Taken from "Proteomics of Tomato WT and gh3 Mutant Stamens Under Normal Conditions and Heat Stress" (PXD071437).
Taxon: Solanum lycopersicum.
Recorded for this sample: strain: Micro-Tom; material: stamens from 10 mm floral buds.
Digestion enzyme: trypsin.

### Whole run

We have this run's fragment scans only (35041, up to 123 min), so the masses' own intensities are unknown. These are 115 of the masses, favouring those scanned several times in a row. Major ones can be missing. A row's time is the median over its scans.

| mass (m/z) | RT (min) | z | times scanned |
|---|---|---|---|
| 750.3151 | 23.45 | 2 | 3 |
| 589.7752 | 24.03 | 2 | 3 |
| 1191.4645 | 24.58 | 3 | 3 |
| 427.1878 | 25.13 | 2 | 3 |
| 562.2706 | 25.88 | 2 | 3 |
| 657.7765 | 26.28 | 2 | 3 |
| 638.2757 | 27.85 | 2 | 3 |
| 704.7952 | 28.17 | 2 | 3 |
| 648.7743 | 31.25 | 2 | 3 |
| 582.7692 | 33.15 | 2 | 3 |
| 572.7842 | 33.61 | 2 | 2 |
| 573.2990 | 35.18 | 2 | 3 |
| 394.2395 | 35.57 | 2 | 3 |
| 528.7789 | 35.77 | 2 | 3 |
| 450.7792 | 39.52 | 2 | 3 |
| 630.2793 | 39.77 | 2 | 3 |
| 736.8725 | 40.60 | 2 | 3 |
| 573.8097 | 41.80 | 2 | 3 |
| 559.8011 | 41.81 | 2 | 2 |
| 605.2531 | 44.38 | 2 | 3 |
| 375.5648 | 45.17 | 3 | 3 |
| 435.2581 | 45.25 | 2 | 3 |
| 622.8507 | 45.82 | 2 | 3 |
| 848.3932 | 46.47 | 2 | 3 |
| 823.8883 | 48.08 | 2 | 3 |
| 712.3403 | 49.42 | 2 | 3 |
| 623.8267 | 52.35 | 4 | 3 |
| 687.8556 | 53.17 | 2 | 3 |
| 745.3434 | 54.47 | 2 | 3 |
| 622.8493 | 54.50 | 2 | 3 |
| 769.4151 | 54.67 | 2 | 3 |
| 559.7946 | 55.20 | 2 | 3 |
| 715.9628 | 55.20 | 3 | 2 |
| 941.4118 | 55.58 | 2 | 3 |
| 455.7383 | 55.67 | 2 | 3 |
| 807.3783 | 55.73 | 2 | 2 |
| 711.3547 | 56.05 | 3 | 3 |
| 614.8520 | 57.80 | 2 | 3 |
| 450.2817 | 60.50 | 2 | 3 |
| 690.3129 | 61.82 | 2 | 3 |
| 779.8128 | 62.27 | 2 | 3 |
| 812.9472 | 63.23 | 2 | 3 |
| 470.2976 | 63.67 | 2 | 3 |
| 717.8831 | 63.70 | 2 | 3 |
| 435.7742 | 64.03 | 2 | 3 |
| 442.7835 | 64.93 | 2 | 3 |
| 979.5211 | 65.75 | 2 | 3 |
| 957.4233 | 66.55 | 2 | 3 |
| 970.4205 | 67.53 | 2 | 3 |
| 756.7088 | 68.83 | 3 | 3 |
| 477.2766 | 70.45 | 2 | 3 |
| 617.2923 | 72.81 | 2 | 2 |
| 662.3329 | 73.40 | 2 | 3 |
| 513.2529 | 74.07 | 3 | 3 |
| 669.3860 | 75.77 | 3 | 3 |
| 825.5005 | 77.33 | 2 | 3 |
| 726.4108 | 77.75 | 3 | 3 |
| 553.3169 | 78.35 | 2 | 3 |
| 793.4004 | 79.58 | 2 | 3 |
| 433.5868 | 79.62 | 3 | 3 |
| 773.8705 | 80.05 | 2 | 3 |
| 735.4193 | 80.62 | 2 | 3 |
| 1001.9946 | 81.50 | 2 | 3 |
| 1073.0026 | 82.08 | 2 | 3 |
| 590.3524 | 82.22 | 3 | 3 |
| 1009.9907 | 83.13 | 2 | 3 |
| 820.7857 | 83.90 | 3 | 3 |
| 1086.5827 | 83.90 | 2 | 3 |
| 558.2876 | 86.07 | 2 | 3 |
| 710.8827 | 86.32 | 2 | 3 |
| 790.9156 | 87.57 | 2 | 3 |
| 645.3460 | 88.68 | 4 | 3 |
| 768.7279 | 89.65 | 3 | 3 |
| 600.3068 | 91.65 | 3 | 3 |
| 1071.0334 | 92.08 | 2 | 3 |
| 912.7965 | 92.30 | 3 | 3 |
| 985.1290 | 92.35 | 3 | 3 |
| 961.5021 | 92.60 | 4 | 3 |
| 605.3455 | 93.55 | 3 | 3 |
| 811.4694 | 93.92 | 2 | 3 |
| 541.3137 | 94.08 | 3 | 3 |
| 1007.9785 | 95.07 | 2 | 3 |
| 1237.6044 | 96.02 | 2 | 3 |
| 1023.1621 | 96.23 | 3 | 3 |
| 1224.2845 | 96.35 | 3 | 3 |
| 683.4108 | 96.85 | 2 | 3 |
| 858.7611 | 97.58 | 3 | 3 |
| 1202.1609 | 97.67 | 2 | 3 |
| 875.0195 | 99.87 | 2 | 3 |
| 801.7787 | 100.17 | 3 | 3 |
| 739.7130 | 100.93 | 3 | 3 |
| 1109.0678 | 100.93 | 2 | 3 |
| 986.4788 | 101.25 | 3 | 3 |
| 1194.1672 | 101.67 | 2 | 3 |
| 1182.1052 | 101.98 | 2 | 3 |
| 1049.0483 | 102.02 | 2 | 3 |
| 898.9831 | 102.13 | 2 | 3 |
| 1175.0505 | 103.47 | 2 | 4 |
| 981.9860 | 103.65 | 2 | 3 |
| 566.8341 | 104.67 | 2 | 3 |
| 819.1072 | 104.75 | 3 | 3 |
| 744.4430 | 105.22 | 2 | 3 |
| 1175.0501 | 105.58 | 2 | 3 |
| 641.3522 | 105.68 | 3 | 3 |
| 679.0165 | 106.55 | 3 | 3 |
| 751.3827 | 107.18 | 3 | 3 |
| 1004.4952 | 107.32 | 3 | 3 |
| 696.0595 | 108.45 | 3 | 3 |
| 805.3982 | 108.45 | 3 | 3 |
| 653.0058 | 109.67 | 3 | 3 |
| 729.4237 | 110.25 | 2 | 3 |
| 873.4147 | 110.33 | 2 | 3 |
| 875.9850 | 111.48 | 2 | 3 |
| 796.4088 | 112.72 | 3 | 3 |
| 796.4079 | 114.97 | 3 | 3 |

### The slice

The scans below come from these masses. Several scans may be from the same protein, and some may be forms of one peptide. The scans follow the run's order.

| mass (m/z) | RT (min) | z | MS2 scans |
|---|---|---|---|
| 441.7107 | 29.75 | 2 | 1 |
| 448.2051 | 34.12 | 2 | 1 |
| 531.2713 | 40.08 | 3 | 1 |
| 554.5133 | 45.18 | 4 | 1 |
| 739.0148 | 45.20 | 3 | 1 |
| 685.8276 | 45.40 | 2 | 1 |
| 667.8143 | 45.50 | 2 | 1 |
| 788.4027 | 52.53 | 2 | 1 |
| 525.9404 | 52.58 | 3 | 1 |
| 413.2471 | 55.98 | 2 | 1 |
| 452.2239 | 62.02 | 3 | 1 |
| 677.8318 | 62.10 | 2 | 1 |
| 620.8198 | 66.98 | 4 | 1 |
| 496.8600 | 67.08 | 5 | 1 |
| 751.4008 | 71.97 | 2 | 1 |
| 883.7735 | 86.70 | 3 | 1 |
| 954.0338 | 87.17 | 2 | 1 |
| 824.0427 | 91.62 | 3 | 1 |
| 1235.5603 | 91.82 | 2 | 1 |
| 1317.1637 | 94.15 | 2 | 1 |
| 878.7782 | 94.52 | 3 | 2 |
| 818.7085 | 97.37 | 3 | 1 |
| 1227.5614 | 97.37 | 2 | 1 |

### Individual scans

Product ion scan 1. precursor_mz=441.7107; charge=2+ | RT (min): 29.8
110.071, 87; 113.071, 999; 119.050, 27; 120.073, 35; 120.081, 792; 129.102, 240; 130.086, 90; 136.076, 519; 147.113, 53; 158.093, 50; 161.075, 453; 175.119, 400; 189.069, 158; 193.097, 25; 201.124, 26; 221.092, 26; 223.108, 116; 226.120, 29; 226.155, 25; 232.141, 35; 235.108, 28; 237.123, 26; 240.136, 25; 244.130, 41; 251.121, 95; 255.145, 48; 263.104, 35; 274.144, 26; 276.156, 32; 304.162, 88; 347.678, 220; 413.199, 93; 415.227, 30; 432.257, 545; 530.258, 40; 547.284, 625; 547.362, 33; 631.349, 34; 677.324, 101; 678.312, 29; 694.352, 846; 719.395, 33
Ions assigned:
- y5, 694.352
- imm F, 120.081
- y4, 547.284
- y3, 432.257
- a2, 161.075
- y1, 175.119
- y5^2+, 347.678
- b2, 189.069
- y5-NH3, 677.324
- y6^2+, 413.199
- y2, 304.162
- y1-NH3, 158.093
- int DK, 244.130
- y4-NH3, 530.258
- int FD, 263.104
- y3-NH3, 415.227
- int FD-CO, 235.108
- y4^2+, 274.144
Interpretation: GMFDKER [99%]
Protein: Formate dehydrogenase, mitochondrial (fdh, Q5NE18)

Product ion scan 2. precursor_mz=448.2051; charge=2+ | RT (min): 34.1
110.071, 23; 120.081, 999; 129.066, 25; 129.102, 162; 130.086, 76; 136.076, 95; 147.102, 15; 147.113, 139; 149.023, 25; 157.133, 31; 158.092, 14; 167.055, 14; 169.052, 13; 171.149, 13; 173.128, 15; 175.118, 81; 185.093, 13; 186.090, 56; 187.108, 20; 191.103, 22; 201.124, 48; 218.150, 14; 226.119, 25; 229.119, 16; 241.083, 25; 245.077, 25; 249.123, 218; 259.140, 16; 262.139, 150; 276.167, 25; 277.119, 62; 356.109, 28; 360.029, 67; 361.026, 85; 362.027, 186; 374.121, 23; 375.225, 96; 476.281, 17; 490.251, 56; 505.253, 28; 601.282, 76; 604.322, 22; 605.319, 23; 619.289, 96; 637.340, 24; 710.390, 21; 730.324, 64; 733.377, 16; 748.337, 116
Ions assigned:
- imm F, 120.081
- a2, 249.123
- y1-H2O, 129.102
- y2, 262.139
- y1, 147.113
- y6, 748.337
- y3, 375.225
- y5, 619.289
- y5-H2O, 601.282
- y1-NH3, 130.086
- y6-H2O, 730.324
- b2, 277.119
- y4, 490.251
- int DL-CO, 201.124
- int EED-H2O, 356.109
- int ED, 245.077
- int EED, 374.121
- int DL, 229.119
Interpretation: FEEDLDK [99%]
Protein: Formate dehydrogenase, mitochondrial (fdh, Q5NE18)

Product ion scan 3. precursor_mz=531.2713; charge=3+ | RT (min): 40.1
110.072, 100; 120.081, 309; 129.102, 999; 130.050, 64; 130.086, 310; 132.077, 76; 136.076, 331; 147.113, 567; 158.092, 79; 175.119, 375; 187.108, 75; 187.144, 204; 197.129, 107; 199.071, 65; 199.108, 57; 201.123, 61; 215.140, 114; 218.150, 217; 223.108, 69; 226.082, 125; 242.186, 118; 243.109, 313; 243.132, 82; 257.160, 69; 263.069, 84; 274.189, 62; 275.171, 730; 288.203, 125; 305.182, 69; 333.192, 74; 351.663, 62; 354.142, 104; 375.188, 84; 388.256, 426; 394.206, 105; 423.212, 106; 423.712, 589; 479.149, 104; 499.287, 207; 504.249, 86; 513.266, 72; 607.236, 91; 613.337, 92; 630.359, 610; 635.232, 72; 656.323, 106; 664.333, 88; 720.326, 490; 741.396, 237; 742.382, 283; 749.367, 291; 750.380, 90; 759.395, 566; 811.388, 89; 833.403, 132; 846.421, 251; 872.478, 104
Ions assigned:
- y1-H2O, 129.102
- y3, 275.171
- y6, 630.359
- y1, 147.113
- y7, 759.395
- b6, 720.326
- y4, 388.256
- int NQ, 243.109
- y1-NH3, 130.086
- y7-NH3, 742.382
- y7-H2O, 741.396
- y2, 218.150
- y5-NH3, 499.287
- b7, 833.403
- b2, 242.186
- int EL-CO, 215.140
- b6-CH4SO, 656.323
- y8, 872.478
- y6-NH3, 613.337
- b4, 504.249
- int M(ox)D, 263.069
- int EL, 243.132
- y3-H2O, 257.160
- b6-H2O^2+, 351.663
- y2-NH3, 201.123
Interpretation: LKM(ox)DSELENQIGAK [99%]
Protein: Formate dehydrogenase, mitochondrial (fdh, Q5NE18)

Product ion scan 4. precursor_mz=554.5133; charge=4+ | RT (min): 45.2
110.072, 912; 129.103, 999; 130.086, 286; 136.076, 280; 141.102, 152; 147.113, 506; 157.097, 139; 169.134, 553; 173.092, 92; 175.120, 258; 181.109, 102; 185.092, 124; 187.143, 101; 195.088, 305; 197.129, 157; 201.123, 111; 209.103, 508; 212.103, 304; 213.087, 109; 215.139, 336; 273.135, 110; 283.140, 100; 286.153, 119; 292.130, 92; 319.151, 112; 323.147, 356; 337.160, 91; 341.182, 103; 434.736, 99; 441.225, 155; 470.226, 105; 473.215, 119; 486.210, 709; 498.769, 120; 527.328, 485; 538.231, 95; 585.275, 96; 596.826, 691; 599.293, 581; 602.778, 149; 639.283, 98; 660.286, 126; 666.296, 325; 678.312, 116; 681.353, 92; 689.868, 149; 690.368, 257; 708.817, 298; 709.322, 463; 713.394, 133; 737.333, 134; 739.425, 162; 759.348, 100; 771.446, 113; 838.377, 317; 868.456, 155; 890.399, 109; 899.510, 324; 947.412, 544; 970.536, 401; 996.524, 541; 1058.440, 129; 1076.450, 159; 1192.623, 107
Ions assigned:
- y1-H2O, 129.103
- imm H, 110.072
- b4, 486.210
- b5, 599.293
- y8, 947.412
- y1, 147.113
- y12^2+ isotope, 709.322
- b3, 323.147
- b2, 195.088
- y12^2+, 708.817
- y1-NH3, 130.086
- imm Y, 136.076
- y9, 1076.450
- y10^2+, 602.778
- y9-H2O, 1058.440
- y11^2+, 660.286
- y5, 678.312
- y7, 890.399
- int PDKE, 470.226
- int PDK, 341.182
- y13^2+, 759.348
Interpretation: GHQYIVTPDKEGPDC(cam)ELEK [99%]
Protein: Formate dehydrogenase, mitochondrial (fdh, Q5NE18)

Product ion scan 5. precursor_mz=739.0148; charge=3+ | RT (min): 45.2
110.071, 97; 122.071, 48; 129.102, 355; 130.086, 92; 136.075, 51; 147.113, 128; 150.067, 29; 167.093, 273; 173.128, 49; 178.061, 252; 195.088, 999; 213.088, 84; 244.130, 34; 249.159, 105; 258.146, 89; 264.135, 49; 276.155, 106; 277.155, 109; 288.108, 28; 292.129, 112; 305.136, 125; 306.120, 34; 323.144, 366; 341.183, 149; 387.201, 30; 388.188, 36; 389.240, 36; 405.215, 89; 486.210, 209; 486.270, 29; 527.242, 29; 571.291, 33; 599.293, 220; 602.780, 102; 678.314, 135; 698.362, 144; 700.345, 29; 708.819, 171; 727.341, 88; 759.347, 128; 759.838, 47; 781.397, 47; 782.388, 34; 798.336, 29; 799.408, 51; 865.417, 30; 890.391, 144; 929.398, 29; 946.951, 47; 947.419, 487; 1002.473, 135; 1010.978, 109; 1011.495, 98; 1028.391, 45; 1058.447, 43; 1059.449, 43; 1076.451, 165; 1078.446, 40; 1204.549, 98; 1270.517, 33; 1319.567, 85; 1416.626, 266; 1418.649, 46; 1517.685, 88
The same neutral mass as scan 4, in a different charge state and at about the same time. Shared peaks include that scan's y1, y5, y7, y8, y9, y10^2+, y12^2+ and y13^2+.
Ions assigned:
- b2, 195.088
- y8, 947.419
- b3, 323.144
- y1-H2O, 129.102
- a2, 167.093
- y12, 1416.626
- b5, 599.293
- b4, 486.210
- y12^2+, 708.819
- y9, 1076.451
- int PDK, 341.183
- y7, 890.391
- b6, 698.362
- y5, 678.314
- y17-NH3^2+, 1002.473
- y1, 147.113
- y13^2+, 759.347
- b3-H2O, 305.136
- int QY, 292.129
- int YI, 277.155
- y17^2+, 1010.978
- y2, 276.155
- int YI-CO, 249.159
- y10^2+, 602.780
- b9, 1011.495
- y10, 1204.549
- imm H, 110.071
- y1-NH3, 130.086
- int QYI, 405.215
- y2-H2O, 258.146
- y13, 1517.685
- y11, 1319.567
- int PD, 213.088
- b7, 799.408
- imm Y, 136.075
- int QY-CO, 264.135
- y16^2+, 946.951
- b7-H2O, 781.397
- y9-H2O isotope, 1059.449
- y9-H2O, 1058.447
- y3, 389.240
- b7-NH3, 782.388
- int DK, 244.130
- b3-NH3, 306.120
- y15^2+, 865.417
- y8-H2O, 929.398
- int PDKEG, 527.242
Interpretation: GHQYIVTPDKEGPDC(cam)ELEK [99%]
Protein: Formate dehydrogenase, mitochondrial (fdh, Q5NE18)

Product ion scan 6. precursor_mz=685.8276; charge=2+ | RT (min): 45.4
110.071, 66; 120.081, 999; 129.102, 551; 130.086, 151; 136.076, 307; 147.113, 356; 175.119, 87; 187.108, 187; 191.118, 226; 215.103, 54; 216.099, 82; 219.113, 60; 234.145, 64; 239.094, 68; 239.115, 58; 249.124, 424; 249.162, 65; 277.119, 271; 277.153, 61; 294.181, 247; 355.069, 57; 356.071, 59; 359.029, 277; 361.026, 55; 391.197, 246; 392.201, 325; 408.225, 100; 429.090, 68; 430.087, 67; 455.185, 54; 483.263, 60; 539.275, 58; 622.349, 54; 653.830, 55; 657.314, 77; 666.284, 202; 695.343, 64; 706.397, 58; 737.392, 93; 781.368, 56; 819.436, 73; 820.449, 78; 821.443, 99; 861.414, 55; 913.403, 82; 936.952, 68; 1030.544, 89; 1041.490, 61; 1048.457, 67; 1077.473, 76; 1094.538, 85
Relative to scan 2, this peptide measures about 475.24 Da heavier. The peaks in common include scan 2's b2 and y1. Moved by the same mass: that scan's y2 to 737.392 (y6 here), y5 to 1094.538 (y9 here).
Ions assigned:
- imm F, 120.081
- y1-H2O, 129.102
- a2, 249.124
- y1, 147.113
- b2, 277.119
- y1-NH3, 130.086
- y6, 737.392
- y9-CH4SO, 1030.544
- y9, 1094.538
- y2, 234.145
- prec-CH4SO^2+, 653.830
Interpretation: FEEDLDKM(ox)LSK [99%]
Protein: Formate dehydrogenase, mitochondrial (fdh, Q5NE18)

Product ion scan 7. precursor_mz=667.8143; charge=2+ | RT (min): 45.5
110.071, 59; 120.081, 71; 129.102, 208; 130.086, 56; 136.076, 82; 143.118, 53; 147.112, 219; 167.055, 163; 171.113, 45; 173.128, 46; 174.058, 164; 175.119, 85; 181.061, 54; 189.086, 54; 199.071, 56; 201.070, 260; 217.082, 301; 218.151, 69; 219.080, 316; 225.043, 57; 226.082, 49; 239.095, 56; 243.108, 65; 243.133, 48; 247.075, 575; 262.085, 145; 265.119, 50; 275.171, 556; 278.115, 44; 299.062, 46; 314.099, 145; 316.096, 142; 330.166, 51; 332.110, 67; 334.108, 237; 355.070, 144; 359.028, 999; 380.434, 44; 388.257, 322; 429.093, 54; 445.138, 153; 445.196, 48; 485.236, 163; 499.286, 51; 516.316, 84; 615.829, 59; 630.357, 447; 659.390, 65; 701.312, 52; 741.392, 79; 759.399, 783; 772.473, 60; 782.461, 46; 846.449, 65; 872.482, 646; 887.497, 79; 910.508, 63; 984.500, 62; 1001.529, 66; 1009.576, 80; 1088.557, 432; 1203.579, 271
Relative to scan 3, the neutral mass is about 257.18 Da lighter. Recurring here: that scan's y1, y2, y3, y4, y6, y7 and y8. Moved by the same mass: scan 3's b4 to 247.075 (b2 here).
Ions assigned:
- y7, 759.399
- y8, 872.482
- b2, 247.075
- y3, 275.171
- y6, 630.357
- y10, 1088.557
- y4, 388.257
- a2, 219.080
- int SE, 217.082
- y11, 1203.579
- b3, 334.108
- y1, 147.112
- y1-H2O, 129.102
- int LENQ, 485.236
- b4-H2O, 445.138
- int DSE-H2O, 314.099
- b3-H2O, 316.096
- y5, 516.316
- y7-H2O, 741.392
- y2, 218.151
- int DSE, 332.110
- y9, 1001.529
- int NQ, 243.108
- y9-NH3, 984.500
- y1-NH3, 130.086
- int SE-H2O, 199.071
- int SE-CO, 189.086
- int IG-CO, 143.118
- y5-NH3, 499.286
- int SEL, 330.166
- int DSEL, 445.196
- int EL, 243.133
- int IG, 171.113
Interpretation: MDSELENQIGAK [99%]
Protein: Formate dehydrogenase, mitochondrial (fdh, Q5NE18)

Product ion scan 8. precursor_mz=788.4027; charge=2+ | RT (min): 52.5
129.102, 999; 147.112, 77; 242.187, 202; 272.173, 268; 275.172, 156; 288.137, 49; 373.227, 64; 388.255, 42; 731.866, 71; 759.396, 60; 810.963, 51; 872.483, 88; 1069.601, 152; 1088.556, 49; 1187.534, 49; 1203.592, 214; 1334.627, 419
Relative to scan 3, this peptide measures about 16.00 Da lighter. Recurring here: scan 3's b2, y1, y3, y4, y7 and y8.
Ions assigned:
- y1-H2O, 129.102
- y12, 1334.627
- y11, 1203.592
- b2, 242.187
- y3, 275.172
- y8, 872.483
- y1, 147.112
- y13^2+, 731.866
- b3, 373.227
- y7, 759.396
- y10, 1088.556
- y4, 388.255
Interpretation: LKMDSELENQIGAK [99%]
Protein: Formate dehydrogenase, mitochondrial (fdh, Q5NE18)

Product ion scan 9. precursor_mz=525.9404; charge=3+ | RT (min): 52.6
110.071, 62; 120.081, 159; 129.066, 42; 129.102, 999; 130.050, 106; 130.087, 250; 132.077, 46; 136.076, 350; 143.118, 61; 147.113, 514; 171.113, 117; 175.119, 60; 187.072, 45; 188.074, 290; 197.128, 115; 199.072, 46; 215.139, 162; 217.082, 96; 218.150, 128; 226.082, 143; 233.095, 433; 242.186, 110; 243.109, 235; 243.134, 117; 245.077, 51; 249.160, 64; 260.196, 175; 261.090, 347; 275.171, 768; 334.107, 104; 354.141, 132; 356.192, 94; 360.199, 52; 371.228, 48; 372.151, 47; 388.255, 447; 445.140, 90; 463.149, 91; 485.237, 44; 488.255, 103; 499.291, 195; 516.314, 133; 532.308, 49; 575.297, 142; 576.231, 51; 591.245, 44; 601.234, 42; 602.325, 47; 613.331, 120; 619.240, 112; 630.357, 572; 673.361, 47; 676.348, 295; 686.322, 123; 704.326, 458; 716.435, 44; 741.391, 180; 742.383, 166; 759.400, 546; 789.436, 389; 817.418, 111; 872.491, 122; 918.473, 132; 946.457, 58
The same neutral mass as scan 8, at another charge and at about the same time. Shared peaks include scan 8's b2, y1, y3, y4, y7 and y8.
Ions assigned:
- y1-H2O, 129.102
- y3, 275.171
- y6, 630.357
- y7, 759.400
- y1, 147.113
- b6, 704.326
- y4, 388.255
- y1-NH3, 130.087
- int NQ, 243.109
- y5-NH3, 499.291
- y7-H2O, 741.391
- int EL-CO, 215.139
- y5, 516.314
- int ENQ-H2O, 354.141
- y2, 218.150
- b6-H2O, 686.322
- y8, 872.491
- y6-NH3, 613.331
- int EL, 243.134
- int IG, 171.113
- b7, 817.418
- b2, 242.186
- int MDS, 334.107
- b4, 488.255
- int SE, 217.082
- int NQI, 356.192
- int MDSE, 463.149
- int IG-CO, 143.118
- b8, 946.457
- y4-NH3, 371.228
- int ENQ, 372.151
- int SE-H2O, 199.072
- int LENQ, 485.237
- int GA, 129.066
Interpretation: LKMDSELENQIGAK [99%]
Protein: Formate dehydrogenase, mitochondrial (fdh, Q5NE18)

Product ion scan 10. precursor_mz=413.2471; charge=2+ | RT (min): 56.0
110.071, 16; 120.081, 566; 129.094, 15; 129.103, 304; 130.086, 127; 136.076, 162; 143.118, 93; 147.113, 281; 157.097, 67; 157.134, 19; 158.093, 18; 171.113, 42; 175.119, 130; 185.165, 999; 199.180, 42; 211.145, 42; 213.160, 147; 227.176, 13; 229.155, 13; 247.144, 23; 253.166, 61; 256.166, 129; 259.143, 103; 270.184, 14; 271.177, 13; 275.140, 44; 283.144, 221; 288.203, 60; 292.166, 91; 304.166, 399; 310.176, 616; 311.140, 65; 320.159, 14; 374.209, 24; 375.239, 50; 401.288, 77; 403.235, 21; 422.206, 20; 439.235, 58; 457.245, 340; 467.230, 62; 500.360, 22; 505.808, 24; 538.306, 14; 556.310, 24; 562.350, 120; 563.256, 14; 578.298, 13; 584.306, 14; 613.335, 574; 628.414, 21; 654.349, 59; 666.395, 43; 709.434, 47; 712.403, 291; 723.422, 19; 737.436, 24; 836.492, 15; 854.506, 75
Ions assigned:
- a2, 185.165
- y2, 310.176
- y5, 613.335
- imm F, 120.081
- int GVF, 304.166
- y3, 457.245
- y1-H2O, 129.103
- y6, 712.403
- y1, 147.113
- int FY-CO, 283.144
- imm Y, 136.076
- b2, 213.160
- int VGV, 256.166
- y1-NH3, 130.086
- y2-H2O, 292.166
- int VG, 157.097
- int FY, 311.140
- int GVFY, 467.230
- y3-H2O, 439.235
- y4, 556.310
- int VF, 247.144
- int VGVF, 403.235
- b3, 270.184
- y4-H2O, 538.306
Interpretation: IVGVFYK [99%]
Protein: Formate dehydrogenase, mitochondrial (fdh, Q5NE18)

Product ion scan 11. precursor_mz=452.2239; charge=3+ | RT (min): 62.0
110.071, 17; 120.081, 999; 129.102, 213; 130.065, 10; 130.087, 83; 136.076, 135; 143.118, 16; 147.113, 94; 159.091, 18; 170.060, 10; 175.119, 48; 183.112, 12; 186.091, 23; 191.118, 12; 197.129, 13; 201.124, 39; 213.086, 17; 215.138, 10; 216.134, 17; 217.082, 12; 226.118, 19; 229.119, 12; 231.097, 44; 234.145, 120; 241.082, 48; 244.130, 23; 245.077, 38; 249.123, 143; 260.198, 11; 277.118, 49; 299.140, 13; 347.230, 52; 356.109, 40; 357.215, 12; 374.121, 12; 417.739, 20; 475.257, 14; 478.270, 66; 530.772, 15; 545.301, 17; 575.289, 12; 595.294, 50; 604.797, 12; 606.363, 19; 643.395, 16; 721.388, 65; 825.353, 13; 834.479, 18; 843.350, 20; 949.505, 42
Relative to scan 6, the neutral mass is about 15.99 Da lighter. The peaks in common include that scan's b2, y1 and y2. Shifted by that mass: scan 6's y6 to 721.388.
Ions assigned:
- imm F, 120.081
- y1-H2O, 129.102
- a2, 249.123
- y2, 234.145
- y1, 147.113
- y1-NH3, 130.087
- y4, 478.270
- y6, 721.388
- y3, 347.230
- y10-H2O^2+, 595.294
- b2, 277.118
- y8, 949.505
- int EED-H2O, 356.109
- int LS, 201.124
- int ED, 245.077
- int DK, 244.130
- y7^2+, 417.739
- y5, 606.363
- y7, 834.479
- y2-H2O, 216.134
- y9-H2O^2+, 530.772
- y8^2+, 475.257
- int ED-CO, 217.082
- int LDK, 357.215
- int EED, 374.121
- int DL, 229.119
- int LS-H2O, 183.112
Interpretation: FEEDLDKMLSK [99%]
Protein: Formate dehydrogenase, mitochondrial (fdh, Q5NE18)

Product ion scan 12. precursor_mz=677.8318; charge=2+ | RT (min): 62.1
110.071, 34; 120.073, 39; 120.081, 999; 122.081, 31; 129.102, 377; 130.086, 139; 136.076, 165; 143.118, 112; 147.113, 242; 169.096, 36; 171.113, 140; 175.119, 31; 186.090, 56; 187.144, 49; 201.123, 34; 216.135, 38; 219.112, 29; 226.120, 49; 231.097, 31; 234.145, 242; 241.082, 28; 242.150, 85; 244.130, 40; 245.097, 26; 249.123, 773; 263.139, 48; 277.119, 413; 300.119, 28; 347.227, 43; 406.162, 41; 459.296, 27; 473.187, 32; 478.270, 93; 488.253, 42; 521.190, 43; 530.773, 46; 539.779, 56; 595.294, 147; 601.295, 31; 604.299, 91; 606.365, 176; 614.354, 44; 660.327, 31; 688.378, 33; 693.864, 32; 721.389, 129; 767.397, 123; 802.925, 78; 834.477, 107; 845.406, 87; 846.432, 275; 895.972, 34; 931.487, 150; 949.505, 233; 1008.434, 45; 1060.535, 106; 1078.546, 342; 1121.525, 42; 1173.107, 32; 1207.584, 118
Same neutral mass as scan 11, at another charge and at about the same time. The peaks in common include scan 11's y1, y2, y3, y4, y5, y6, y7 and y8.
Ions assigned:
- imm F, 120.081
- a2, 249.123
- b2, 277.119
- y1-H2O, 129.102
- y9, 1078.546
- y2, 234.145
- y1, 147.113
- y8, 949.505
- y5, 606.365
- y8-H2O, 931.487
- y10-H2O^2+, 595.294
- y1-NH3, 130.086
- y6, 721.389
- y10, 1207.584
- y7, 834.477
- y9-H2O, 1060.535
- y4, 478.270
- y10^2+, 604.299
- y9^2+, 539.779
- y9-H2O^2+, 530.773
- b8, 1008.434
- b4, 521.190
- y3, 347.227
- b9, 1121.525
- int LDKM, 488.253
- b3, 406.162
- int DK, 244.130
- y2-H2O, 216.135
- int LS, 201.123
- int EDLD, 473.187
Interpretation: FEEDLDKMLSK [99%]
Protein: Formate dehydrogenase, mitochondrial (fdh, Q5NE18)

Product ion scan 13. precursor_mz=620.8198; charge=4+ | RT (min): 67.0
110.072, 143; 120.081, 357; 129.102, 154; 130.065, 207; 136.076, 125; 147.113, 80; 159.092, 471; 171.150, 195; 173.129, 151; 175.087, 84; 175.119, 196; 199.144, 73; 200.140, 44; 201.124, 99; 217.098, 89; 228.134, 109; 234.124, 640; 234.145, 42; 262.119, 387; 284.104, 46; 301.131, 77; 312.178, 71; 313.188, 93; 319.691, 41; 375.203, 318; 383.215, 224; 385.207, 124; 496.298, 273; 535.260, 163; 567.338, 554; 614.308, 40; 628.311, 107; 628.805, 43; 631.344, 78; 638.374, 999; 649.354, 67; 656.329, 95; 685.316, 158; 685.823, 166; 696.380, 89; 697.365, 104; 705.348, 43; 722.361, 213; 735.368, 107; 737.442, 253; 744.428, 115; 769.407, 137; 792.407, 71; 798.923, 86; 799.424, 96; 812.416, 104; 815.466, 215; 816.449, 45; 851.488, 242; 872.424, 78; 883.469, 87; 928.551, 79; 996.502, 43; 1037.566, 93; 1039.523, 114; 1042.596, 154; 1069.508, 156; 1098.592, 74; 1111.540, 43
Ions assigned:
- y6, 638.374
- a2, 234.124
- y5, 567.338
- imm W, 159.092
- b2, 262.119
- imm F, 120.081
- b3, 375.203
- y4, 496.298
- y7, 737.442
- y8, 851.488
- y3, 383.215
- b13^2+, 722.361
- y1, 175.119
- imm H, 110.072
- int QV, 228.134
- int PGHHQV, 656.329
- y9, 1037.566
- b15^2+, 872.424
- int WN, 301.131
- y2, 312.178
- int QV-CO, 200.140
- y18-NH3^2+, 996.502
- y6^2+, 319.691
Interpretation: NFLPGHHQVINGEWNVAAIAHR [99%]
Protein: Formate dehydrogenase, mitochondrial (fdh, Q5NE18)
Likely interfering peptide: VVNLAIQELGGK (2+), giving y1 147.113, b2 199.144, b3 313.188, y6 631.344, y7 744.428, y8 815.466, y9 928.551, y10 1042.596

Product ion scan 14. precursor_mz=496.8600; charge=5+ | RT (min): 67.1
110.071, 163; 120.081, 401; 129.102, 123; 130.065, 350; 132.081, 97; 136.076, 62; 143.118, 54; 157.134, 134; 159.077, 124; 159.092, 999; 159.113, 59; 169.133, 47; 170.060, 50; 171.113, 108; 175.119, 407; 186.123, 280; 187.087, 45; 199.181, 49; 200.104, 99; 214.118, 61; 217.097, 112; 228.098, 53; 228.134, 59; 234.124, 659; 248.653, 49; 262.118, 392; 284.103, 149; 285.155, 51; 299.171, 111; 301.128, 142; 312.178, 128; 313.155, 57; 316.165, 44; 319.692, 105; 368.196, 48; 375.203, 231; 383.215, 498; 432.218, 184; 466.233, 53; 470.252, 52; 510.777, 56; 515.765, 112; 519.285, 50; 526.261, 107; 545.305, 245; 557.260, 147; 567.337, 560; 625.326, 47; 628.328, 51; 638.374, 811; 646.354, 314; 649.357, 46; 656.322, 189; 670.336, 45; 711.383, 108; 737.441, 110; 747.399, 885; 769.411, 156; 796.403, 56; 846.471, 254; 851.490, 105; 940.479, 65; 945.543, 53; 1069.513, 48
Same neutral mass as scan 13, at another charge and at about the same time. Recurring here: that scan's y1, y2, y3, y5, y6, y6^2+, y7 and y8.
Ions assigned:
- imm W, 159.092
- y6, 638.374
- a2, 234.124
- y5, 567.337
- y3, 383.215
- y1, 175.119
- imm F, 120.081
- b2, 262.118
- int NV-CO, 186.123
- b3, 375.203
- imm H, 110.071
- int PGHHQ, 557.260
- int WN, 301.128
- y2, 312.178
- b9^2+, 515.765
- y7, 737.441
- int VA, 171.113
- y8, 851.490
- y6^2+, 319.692
- int NV, 214.118
- int QV, 228.134
- y9-NH3^2+, 510.777
- int VA-CO, 143.118
- b8^2+, 466.233
- int ING, 285.155
- y9^2+, 519.285
- y4^2+, 248.653
Interpretation: NFLPGHHQVINGEWNVAAIAHR [99%]
Protein: Formate dehydrogenase, mitochondrial (fdh, Q5NE18)

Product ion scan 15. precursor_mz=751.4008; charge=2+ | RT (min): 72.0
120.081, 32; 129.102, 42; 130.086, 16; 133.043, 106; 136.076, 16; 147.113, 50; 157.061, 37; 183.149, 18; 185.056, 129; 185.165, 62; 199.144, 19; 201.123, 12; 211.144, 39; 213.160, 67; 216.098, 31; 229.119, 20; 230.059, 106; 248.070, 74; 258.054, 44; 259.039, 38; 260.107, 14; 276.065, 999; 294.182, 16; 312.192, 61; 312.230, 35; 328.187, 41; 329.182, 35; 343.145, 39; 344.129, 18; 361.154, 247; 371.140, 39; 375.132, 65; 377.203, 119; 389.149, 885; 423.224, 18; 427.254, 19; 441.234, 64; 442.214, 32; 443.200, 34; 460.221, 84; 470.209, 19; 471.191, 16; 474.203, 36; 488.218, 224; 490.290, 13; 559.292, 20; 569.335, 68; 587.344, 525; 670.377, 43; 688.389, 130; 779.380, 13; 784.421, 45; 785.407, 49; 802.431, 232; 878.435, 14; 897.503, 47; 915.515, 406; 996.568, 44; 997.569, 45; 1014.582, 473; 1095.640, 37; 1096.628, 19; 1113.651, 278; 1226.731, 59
Ions assigned:
- b2, 276.065
- b3, 389.149
- y5, 587.344
- y9, 1014.582
- y8, 915.515
- y10, 1113.651
- a3, 361.154
- y7, 802.431
- b4, 488.218
- y6, 688.389
- y3, 377.203
- a1, 133.043
- a4, 460.221
- a2, 248.070
- y5-H2O, 569.335
- int IV, 213.160
- int PLTE, 441.234
- int IV-CO, 185.165
- int TPL, 312.192
- y11, 1226.731
- y1, 147.113
- y7-NH3, 785.407
- y8-H2O, 897.503
- y7-H2O, 784.421
- y9-H2O isotope, 997.569
- y9-H2O, 996.568
- b2-H2O, 258.054
- y6-H2O, 670.377
- y1-H2O, 129.102
- int DIV, 328.187
- int PL, 211.144
- b3-H2O, 371.140
- y10-H2O, 1095.640
- int INT, 329.182
- int IVV, 312.230
- int NT, 216.098
- int DI, 229.119
- b4-H2O, 470.209
- int VV, 199.144
- int DIVV, 427.254
- y10-NH3, 1096.628
- int PL-CO, 183.149
- y1-NH3, 130.086
- int TPL-H2O, 294.182
- y4, 490.290
- int DI-CO, 201.123
Interpretation: C(cam)DIVVINTPLTEK [99%]
Protein: Formate dehydrogenase, mitochondrial (fdh, Q5NE18)

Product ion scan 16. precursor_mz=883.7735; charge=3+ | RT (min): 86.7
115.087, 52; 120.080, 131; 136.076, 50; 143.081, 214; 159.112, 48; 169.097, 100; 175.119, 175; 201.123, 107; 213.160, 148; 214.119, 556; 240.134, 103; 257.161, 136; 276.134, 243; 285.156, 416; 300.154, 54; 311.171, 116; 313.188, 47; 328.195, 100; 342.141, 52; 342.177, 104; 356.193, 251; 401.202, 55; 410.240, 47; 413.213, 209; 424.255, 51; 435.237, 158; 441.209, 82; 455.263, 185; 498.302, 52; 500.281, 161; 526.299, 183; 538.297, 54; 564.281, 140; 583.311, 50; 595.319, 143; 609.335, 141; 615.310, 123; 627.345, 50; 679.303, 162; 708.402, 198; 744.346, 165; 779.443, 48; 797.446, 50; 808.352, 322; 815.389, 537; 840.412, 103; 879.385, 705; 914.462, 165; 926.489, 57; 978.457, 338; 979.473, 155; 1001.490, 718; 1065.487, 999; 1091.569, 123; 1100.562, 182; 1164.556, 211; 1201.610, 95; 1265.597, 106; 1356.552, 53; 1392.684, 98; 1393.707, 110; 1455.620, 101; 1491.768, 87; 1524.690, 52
Ions assigned:
- y9, 1065.487
- y9-CH4SO, 1001.490
- y7, 879.385
- b3, 214.119
- y7-CH4SO, 815.389
- b4, 285.156
- y8, 978.457
- y6, 808.352
- b5, 356.193
- b2, 143.081
- y10, 1164.556
- b6, 413.213
- b9-H2O, 708.402
- b7, 526.299
- y10-CH4SO, 1100.562
- y1, 175.119
- y8-CH4SO, 914.462
- y5, 679.303
- y4-CH4SO, 500.281
- y3, 435.237
- b8-H2O, 609.335
- y4, 564.281
- a4, 257.161
- y5-CH4SO, 615.310
- int TV, 201.123
- y11, 1265.597
- a5, 328.195
- y11-CH4SO, 1201.610
- b11, 926.489
- int TVAE, 401.202
- int VAE, 300.154
- a7, 498.302
- a2, 115.087
- b8, 627.345
- b10, 797.446
- b10-H2O, 779.443
- int AAGL, 313.188
Interpretation: AAAAAGLTVAEVTGSNTVSVAEDELM(ox)R [99%]
Protein: Formate dehydrogenase, mitochondrial (fdh, Q5NE18)

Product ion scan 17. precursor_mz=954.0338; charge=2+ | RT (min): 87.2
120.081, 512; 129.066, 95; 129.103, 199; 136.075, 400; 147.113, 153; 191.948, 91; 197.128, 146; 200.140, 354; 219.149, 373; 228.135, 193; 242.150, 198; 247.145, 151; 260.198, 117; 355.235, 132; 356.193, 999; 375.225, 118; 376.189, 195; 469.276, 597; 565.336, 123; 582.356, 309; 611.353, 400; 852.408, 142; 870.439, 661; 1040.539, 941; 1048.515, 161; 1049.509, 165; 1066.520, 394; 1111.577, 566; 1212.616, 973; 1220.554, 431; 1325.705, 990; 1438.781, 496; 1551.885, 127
Ions assigned:
- b3, 356.193
- y13, 1325.705
- y12, 1212.616
- y10, 1040.539
- y8, 870.439
- b4, 469.276
- y11, 1111.577
- y14, 1438.781
- y5, 611.353
- a2, 200.140
- b5, 582.356
- y1-H2O, 129.103
- int LQ, 242.150
- b2, 228.135
- y1, 147.113
- int LQL, 355.235
- y15, 1551.885
- b5-NH3, 565.336
- y3, 375.225
- y2, 260.198
- int AG, 129.066
Interpretation: NLQLLLTAGIGSDHVDLK [99%]
Protein: Formate dehydrogenase, mitochondrial (fdh, Q5NE18)

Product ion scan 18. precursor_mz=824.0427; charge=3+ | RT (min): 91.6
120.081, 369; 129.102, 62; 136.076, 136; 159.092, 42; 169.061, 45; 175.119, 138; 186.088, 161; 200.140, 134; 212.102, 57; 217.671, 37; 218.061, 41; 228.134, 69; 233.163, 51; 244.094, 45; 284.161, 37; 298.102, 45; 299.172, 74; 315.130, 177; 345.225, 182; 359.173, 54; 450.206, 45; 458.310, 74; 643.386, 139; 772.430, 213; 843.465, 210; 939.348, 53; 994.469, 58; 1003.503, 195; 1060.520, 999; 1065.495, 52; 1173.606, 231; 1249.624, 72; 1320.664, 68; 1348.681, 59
Ions assigned:
- y10, 1060.520
- imm F, 120.081
- y11, 1173.606
- y7, 772.430
- y8, 843.465
- y9, 1003.503
- y3, 345.225
- b3, 315.130
- b2, 186.088
- y6, 643.386
- y1, 175.119
- imm Y, 136.076
- int NAL, 299.172
- y4, 458.310
- y12, 1320.664
- int NP, 212.102
- int PNF, 359.173
- b8, 939.348
- b2-NH3, 169.061
- int NE, 244.094
- b3-NH3, 298.102
- int GC(cam), 218.061
Interpretation: ANEYAEM(ox)NPNFLGC(cam)AENALGIR [99%]
Protein: Formate dehydrogenase, mitochondrial (fdh, Q5NE18)

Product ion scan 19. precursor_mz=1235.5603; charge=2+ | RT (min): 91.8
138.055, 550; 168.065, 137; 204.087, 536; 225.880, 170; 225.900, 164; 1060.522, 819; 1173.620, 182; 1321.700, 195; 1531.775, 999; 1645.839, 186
Ions assigned:
- y14, 1531.775
- y10, 1060.522
- y15, 1645.839
- y11, 1173.620
Interpretation: ANEYAEM(ox)NPNFLGC(cam)AENALGIR [60%]
Protein: Formate dehydrogenase, mitochondrial (fdh, Q5NE18), if the peptide is right

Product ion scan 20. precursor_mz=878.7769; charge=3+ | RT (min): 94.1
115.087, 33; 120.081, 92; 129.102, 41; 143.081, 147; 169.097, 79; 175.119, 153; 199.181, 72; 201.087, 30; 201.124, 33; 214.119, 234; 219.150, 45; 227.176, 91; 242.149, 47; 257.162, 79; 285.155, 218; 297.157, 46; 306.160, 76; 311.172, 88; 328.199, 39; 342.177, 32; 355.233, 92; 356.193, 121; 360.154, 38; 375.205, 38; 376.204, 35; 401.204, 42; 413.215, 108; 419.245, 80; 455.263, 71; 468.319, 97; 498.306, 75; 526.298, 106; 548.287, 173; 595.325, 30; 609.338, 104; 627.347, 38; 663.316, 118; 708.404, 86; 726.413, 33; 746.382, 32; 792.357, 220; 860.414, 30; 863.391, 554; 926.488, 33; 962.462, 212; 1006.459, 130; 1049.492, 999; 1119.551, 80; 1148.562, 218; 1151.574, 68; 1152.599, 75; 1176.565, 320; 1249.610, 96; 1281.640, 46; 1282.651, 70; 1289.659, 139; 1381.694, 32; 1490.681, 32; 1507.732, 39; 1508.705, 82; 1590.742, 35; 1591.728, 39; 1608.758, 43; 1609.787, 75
Ions assigned:
- y9, 1049.492
- y7, 863.391
- b3, 214.119
- y6, 792.357
- y10, 1148.562
- b4, 285.155
- y8, 962.462
- y4, 548.287
- y1, 175.119
- b2, 143.081
- b5, 356.193
- y5, 663.316
- b6, 413.215
- b7, 526.298
- b8-H2O, 609.338
- y11, 1249.610
- b9-H2O, 708.404
- y3, 419.245
- a4, 257.162
- y2, 306.160
- a7, 498.306
- int AGL, 242.149
- y26^2+, 1281.640
- y15, 1608.758
- int TVAE, 401.204
- a5, 328.199
- y15-NH3, 1591.728
- int TGSN, 360.154
- b8, 627.347
- y15-H2O, 1590.742
- a2, 115.087
- int TV, 201.124
- b11, 926.488
- b9, 726.413
- y14-NH3, 1490.681
- int AE, 201.087
Interpretation: AAAAAGLTVAEVTGSNTVSVAEDELMR with an M+1 precursor [99%]
Protein: Formate dehydrogenase, mitochondrial (fdh, Q5NE18)

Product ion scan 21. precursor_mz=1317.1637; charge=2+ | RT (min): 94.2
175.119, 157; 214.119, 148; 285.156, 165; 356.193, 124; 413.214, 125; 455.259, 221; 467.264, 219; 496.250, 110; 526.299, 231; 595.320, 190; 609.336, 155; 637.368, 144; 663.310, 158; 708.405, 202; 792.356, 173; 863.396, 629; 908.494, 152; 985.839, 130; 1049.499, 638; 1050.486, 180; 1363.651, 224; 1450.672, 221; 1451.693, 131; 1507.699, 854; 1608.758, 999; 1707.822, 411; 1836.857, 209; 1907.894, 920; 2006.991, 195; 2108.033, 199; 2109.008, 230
Against scan 16, this peptide measures about 15.99 Da lighter. Shared peaks include that scan's b3, b4, b5, b6, b7 and y1. Moved by the same mass: that scan's y5 to 663.310, y6 to 792.356, y7 to 863.396, y9 to 1049.499.
Ions assigned:
- y15, 1608.758
- y18, 1907.894
- y14, 1507.699
- y9, 1049.499
- y7, 863.396
- y16, 1707.822
- b7, 526.299
- y12, 1363.651
- y13, 1450.672
- y17, 1836.857
- b9-H2O, 708.405
- y20, 2108.033
- y19, 2006.991
- y6, 792.356
- b4, 285.156
- y5, 663.310
- y1, 175.119
- b8-H2O, 609.336
- b11-H2O, 908.494
- b3, 214.119
- b6, 413.214
- b5, 356.193
Interpretation: AAAAAGLTVAEVTGSNTVSVAEDELMR [99%]
Protein: Formate dehydrogenase, mitochondrial (fdh, Q5NE18)

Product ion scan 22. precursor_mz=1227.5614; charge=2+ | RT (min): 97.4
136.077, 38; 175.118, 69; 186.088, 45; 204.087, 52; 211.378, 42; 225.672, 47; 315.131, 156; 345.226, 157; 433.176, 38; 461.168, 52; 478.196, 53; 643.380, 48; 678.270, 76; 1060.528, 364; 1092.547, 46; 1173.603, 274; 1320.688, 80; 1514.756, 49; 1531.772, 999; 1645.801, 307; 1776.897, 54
Against scan 18, the neutral mass is about 16.00 Da lighter. Shared peaks include that scan's b2, b3, y1, y3, y6, y10, y11 and y12.
Ions assigned:
- y14, 1531.772
- y10, 1060.528
- y15, 1645.801
- y11, 1173.603
- y3, 345.226
- b3, 315.131
- y12, 1320.688
- b6, 678.270
- y1, 175.118
- b4, 478.196
- b4-NH3, 461.168
- y14-NH3, 1514.756
- y6, 643.380
- b2, 186.088
- imm Y, 136.077
Interpretation: ANEYAEMNPNFLGC(cam)AENALGIR [99%]
Protein: Formate dehydrogenase, mitochondrial (fdh, Q5NE18)

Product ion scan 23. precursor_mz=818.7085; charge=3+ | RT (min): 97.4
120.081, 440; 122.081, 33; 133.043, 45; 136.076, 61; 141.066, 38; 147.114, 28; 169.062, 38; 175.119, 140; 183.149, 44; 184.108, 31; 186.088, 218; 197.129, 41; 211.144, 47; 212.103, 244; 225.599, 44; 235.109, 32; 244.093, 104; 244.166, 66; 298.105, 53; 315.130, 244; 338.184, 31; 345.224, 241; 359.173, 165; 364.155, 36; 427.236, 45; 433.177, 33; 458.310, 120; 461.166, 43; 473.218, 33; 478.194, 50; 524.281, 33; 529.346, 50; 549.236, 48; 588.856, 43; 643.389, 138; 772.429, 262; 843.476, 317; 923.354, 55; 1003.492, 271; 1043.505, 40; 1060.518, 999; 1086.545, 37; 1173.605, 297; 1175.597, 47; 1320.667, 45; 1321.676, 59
The same neutral mass as scan 22, at another charge and at about the same time. Recurring here: scan 22's b3, b4, y1, y3, y6, y10, y11 and y12.
Ions assigned:
- y10, 1060.518
- imm F, 120.081
- y8, 843.476
- y11, 1173.605
- y9, 1003.492
- y7, 772.429
- int NP, 212.103
- b3, 315.130
- y3, 345.224
- b2, 186.088
- int PNF, 359.173
- y1, 175.119
- y6, 643.389
- y4, 458.310
- int NE, 244.093
- imm Y, 136.076
- y12 isotope, 1321.676
- b8, 923.354
- b3-NH3, 298.105
- y5, 529.346
- b4, 478.194
- b5, 549.236
- y12, 1320.667
- imm C(cam), 133.043
- b4-NH3, 461.166
- y10-NH3, 1043.505
- b2-NH3, 169.062
- int NPNF, 473.218
- int YA, 235.109
- int NP-CO, 184.108
Interpretation: ANEYAEMNPNFLGC(cam)AENALGIR [99%]
Protein: Formate dehydrogenase, mitochondrial (fdh, Q5NE18)

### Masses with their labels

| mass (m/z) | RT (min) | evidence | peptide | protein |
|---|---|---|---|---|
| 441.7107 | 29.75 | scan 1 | GMFDKER | fdh |
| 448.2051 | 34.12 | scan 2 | FEEDLDK | fdh |
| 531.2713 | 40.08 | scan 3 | LKM(ox)DSELENQIGAK | fdh |
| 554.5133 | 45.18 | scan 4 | GHQYIVTPDKEGPDC(cam)ELEK | fdh |
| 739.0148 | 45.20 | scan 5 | GHQYIVTPDKEGPDC(cam)ELEK | fdh |
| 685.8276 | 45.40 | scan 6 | FEEDLDKM(ox)LSK | fdh |
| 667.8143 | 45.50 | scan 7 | MDSELENQIGAK | fdh |
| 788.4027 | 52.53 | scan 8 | LKMDSELENQIGAK | fdh |
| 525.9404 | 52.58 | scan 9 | LKMDSELENQIGAK | fdh |
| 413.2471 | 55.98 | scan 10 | IVGVFYK | fdh |
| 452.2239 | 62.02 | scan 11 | FEEDLDKMLSK | fdh |
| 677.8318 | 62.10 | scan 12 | FEEDLDKMLSK | fdh |
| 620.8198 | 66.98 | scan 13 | NFLPGHHQVINGEWNVAAIAHR | fdh |
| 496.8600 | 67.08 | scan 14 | NFLPGHHQVINGEWNVAAIAHR | fdh |
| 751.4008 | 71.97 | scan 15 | C(cam)DIVVINTPLTEK | fdh |
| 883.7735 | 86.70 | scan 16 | AAAAAGLTVAEVTGSNTVSVAEDELM(ox)R | fdh |
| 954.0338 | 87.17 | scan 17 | NLQLLLTAGIGSDHVDLK | fdh |
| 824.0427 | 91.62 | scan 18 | ANEYAEM(ox)NPNFLGC(cam)AENALGIR | fdh |
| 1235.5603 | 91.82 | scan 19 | ANEYAEM(ox)NPNFLGC(cam)AENALGIR (uncertain) | fdh, if the peptide is right |
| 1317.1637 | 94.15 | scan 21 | AAAAAGLTVAEVTGSNTVSVAEDELMR | fdh |
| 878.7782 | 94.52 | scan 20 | AAAAAGLTVAEVTGSNTVSVAEDELMR with an M+1 precursor | fdh |
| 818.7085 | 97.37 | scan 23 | ANEYAEMNPNFLGC(cam)AENALGIR | fdh |
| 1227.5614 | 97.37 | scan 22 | ANEYAEMNPNFLGC(cam)AENALGIR | fdh |

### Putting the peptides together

- Scans 1, 2, 3, 4, 5, 6, 7, 8, 9, 10, 11, 12, 13, 14, 15, 16, 17, 18, 20, 21, 22 and 23: 12 peptides of Formate dehydrogenase, mitochondrial (fdh, Q5NE18). These scans cover residues 35-63, 70-88, 116-160, 167-188, 226-263 and 266-272 of its 381 residues. Scan 19 may belong here too.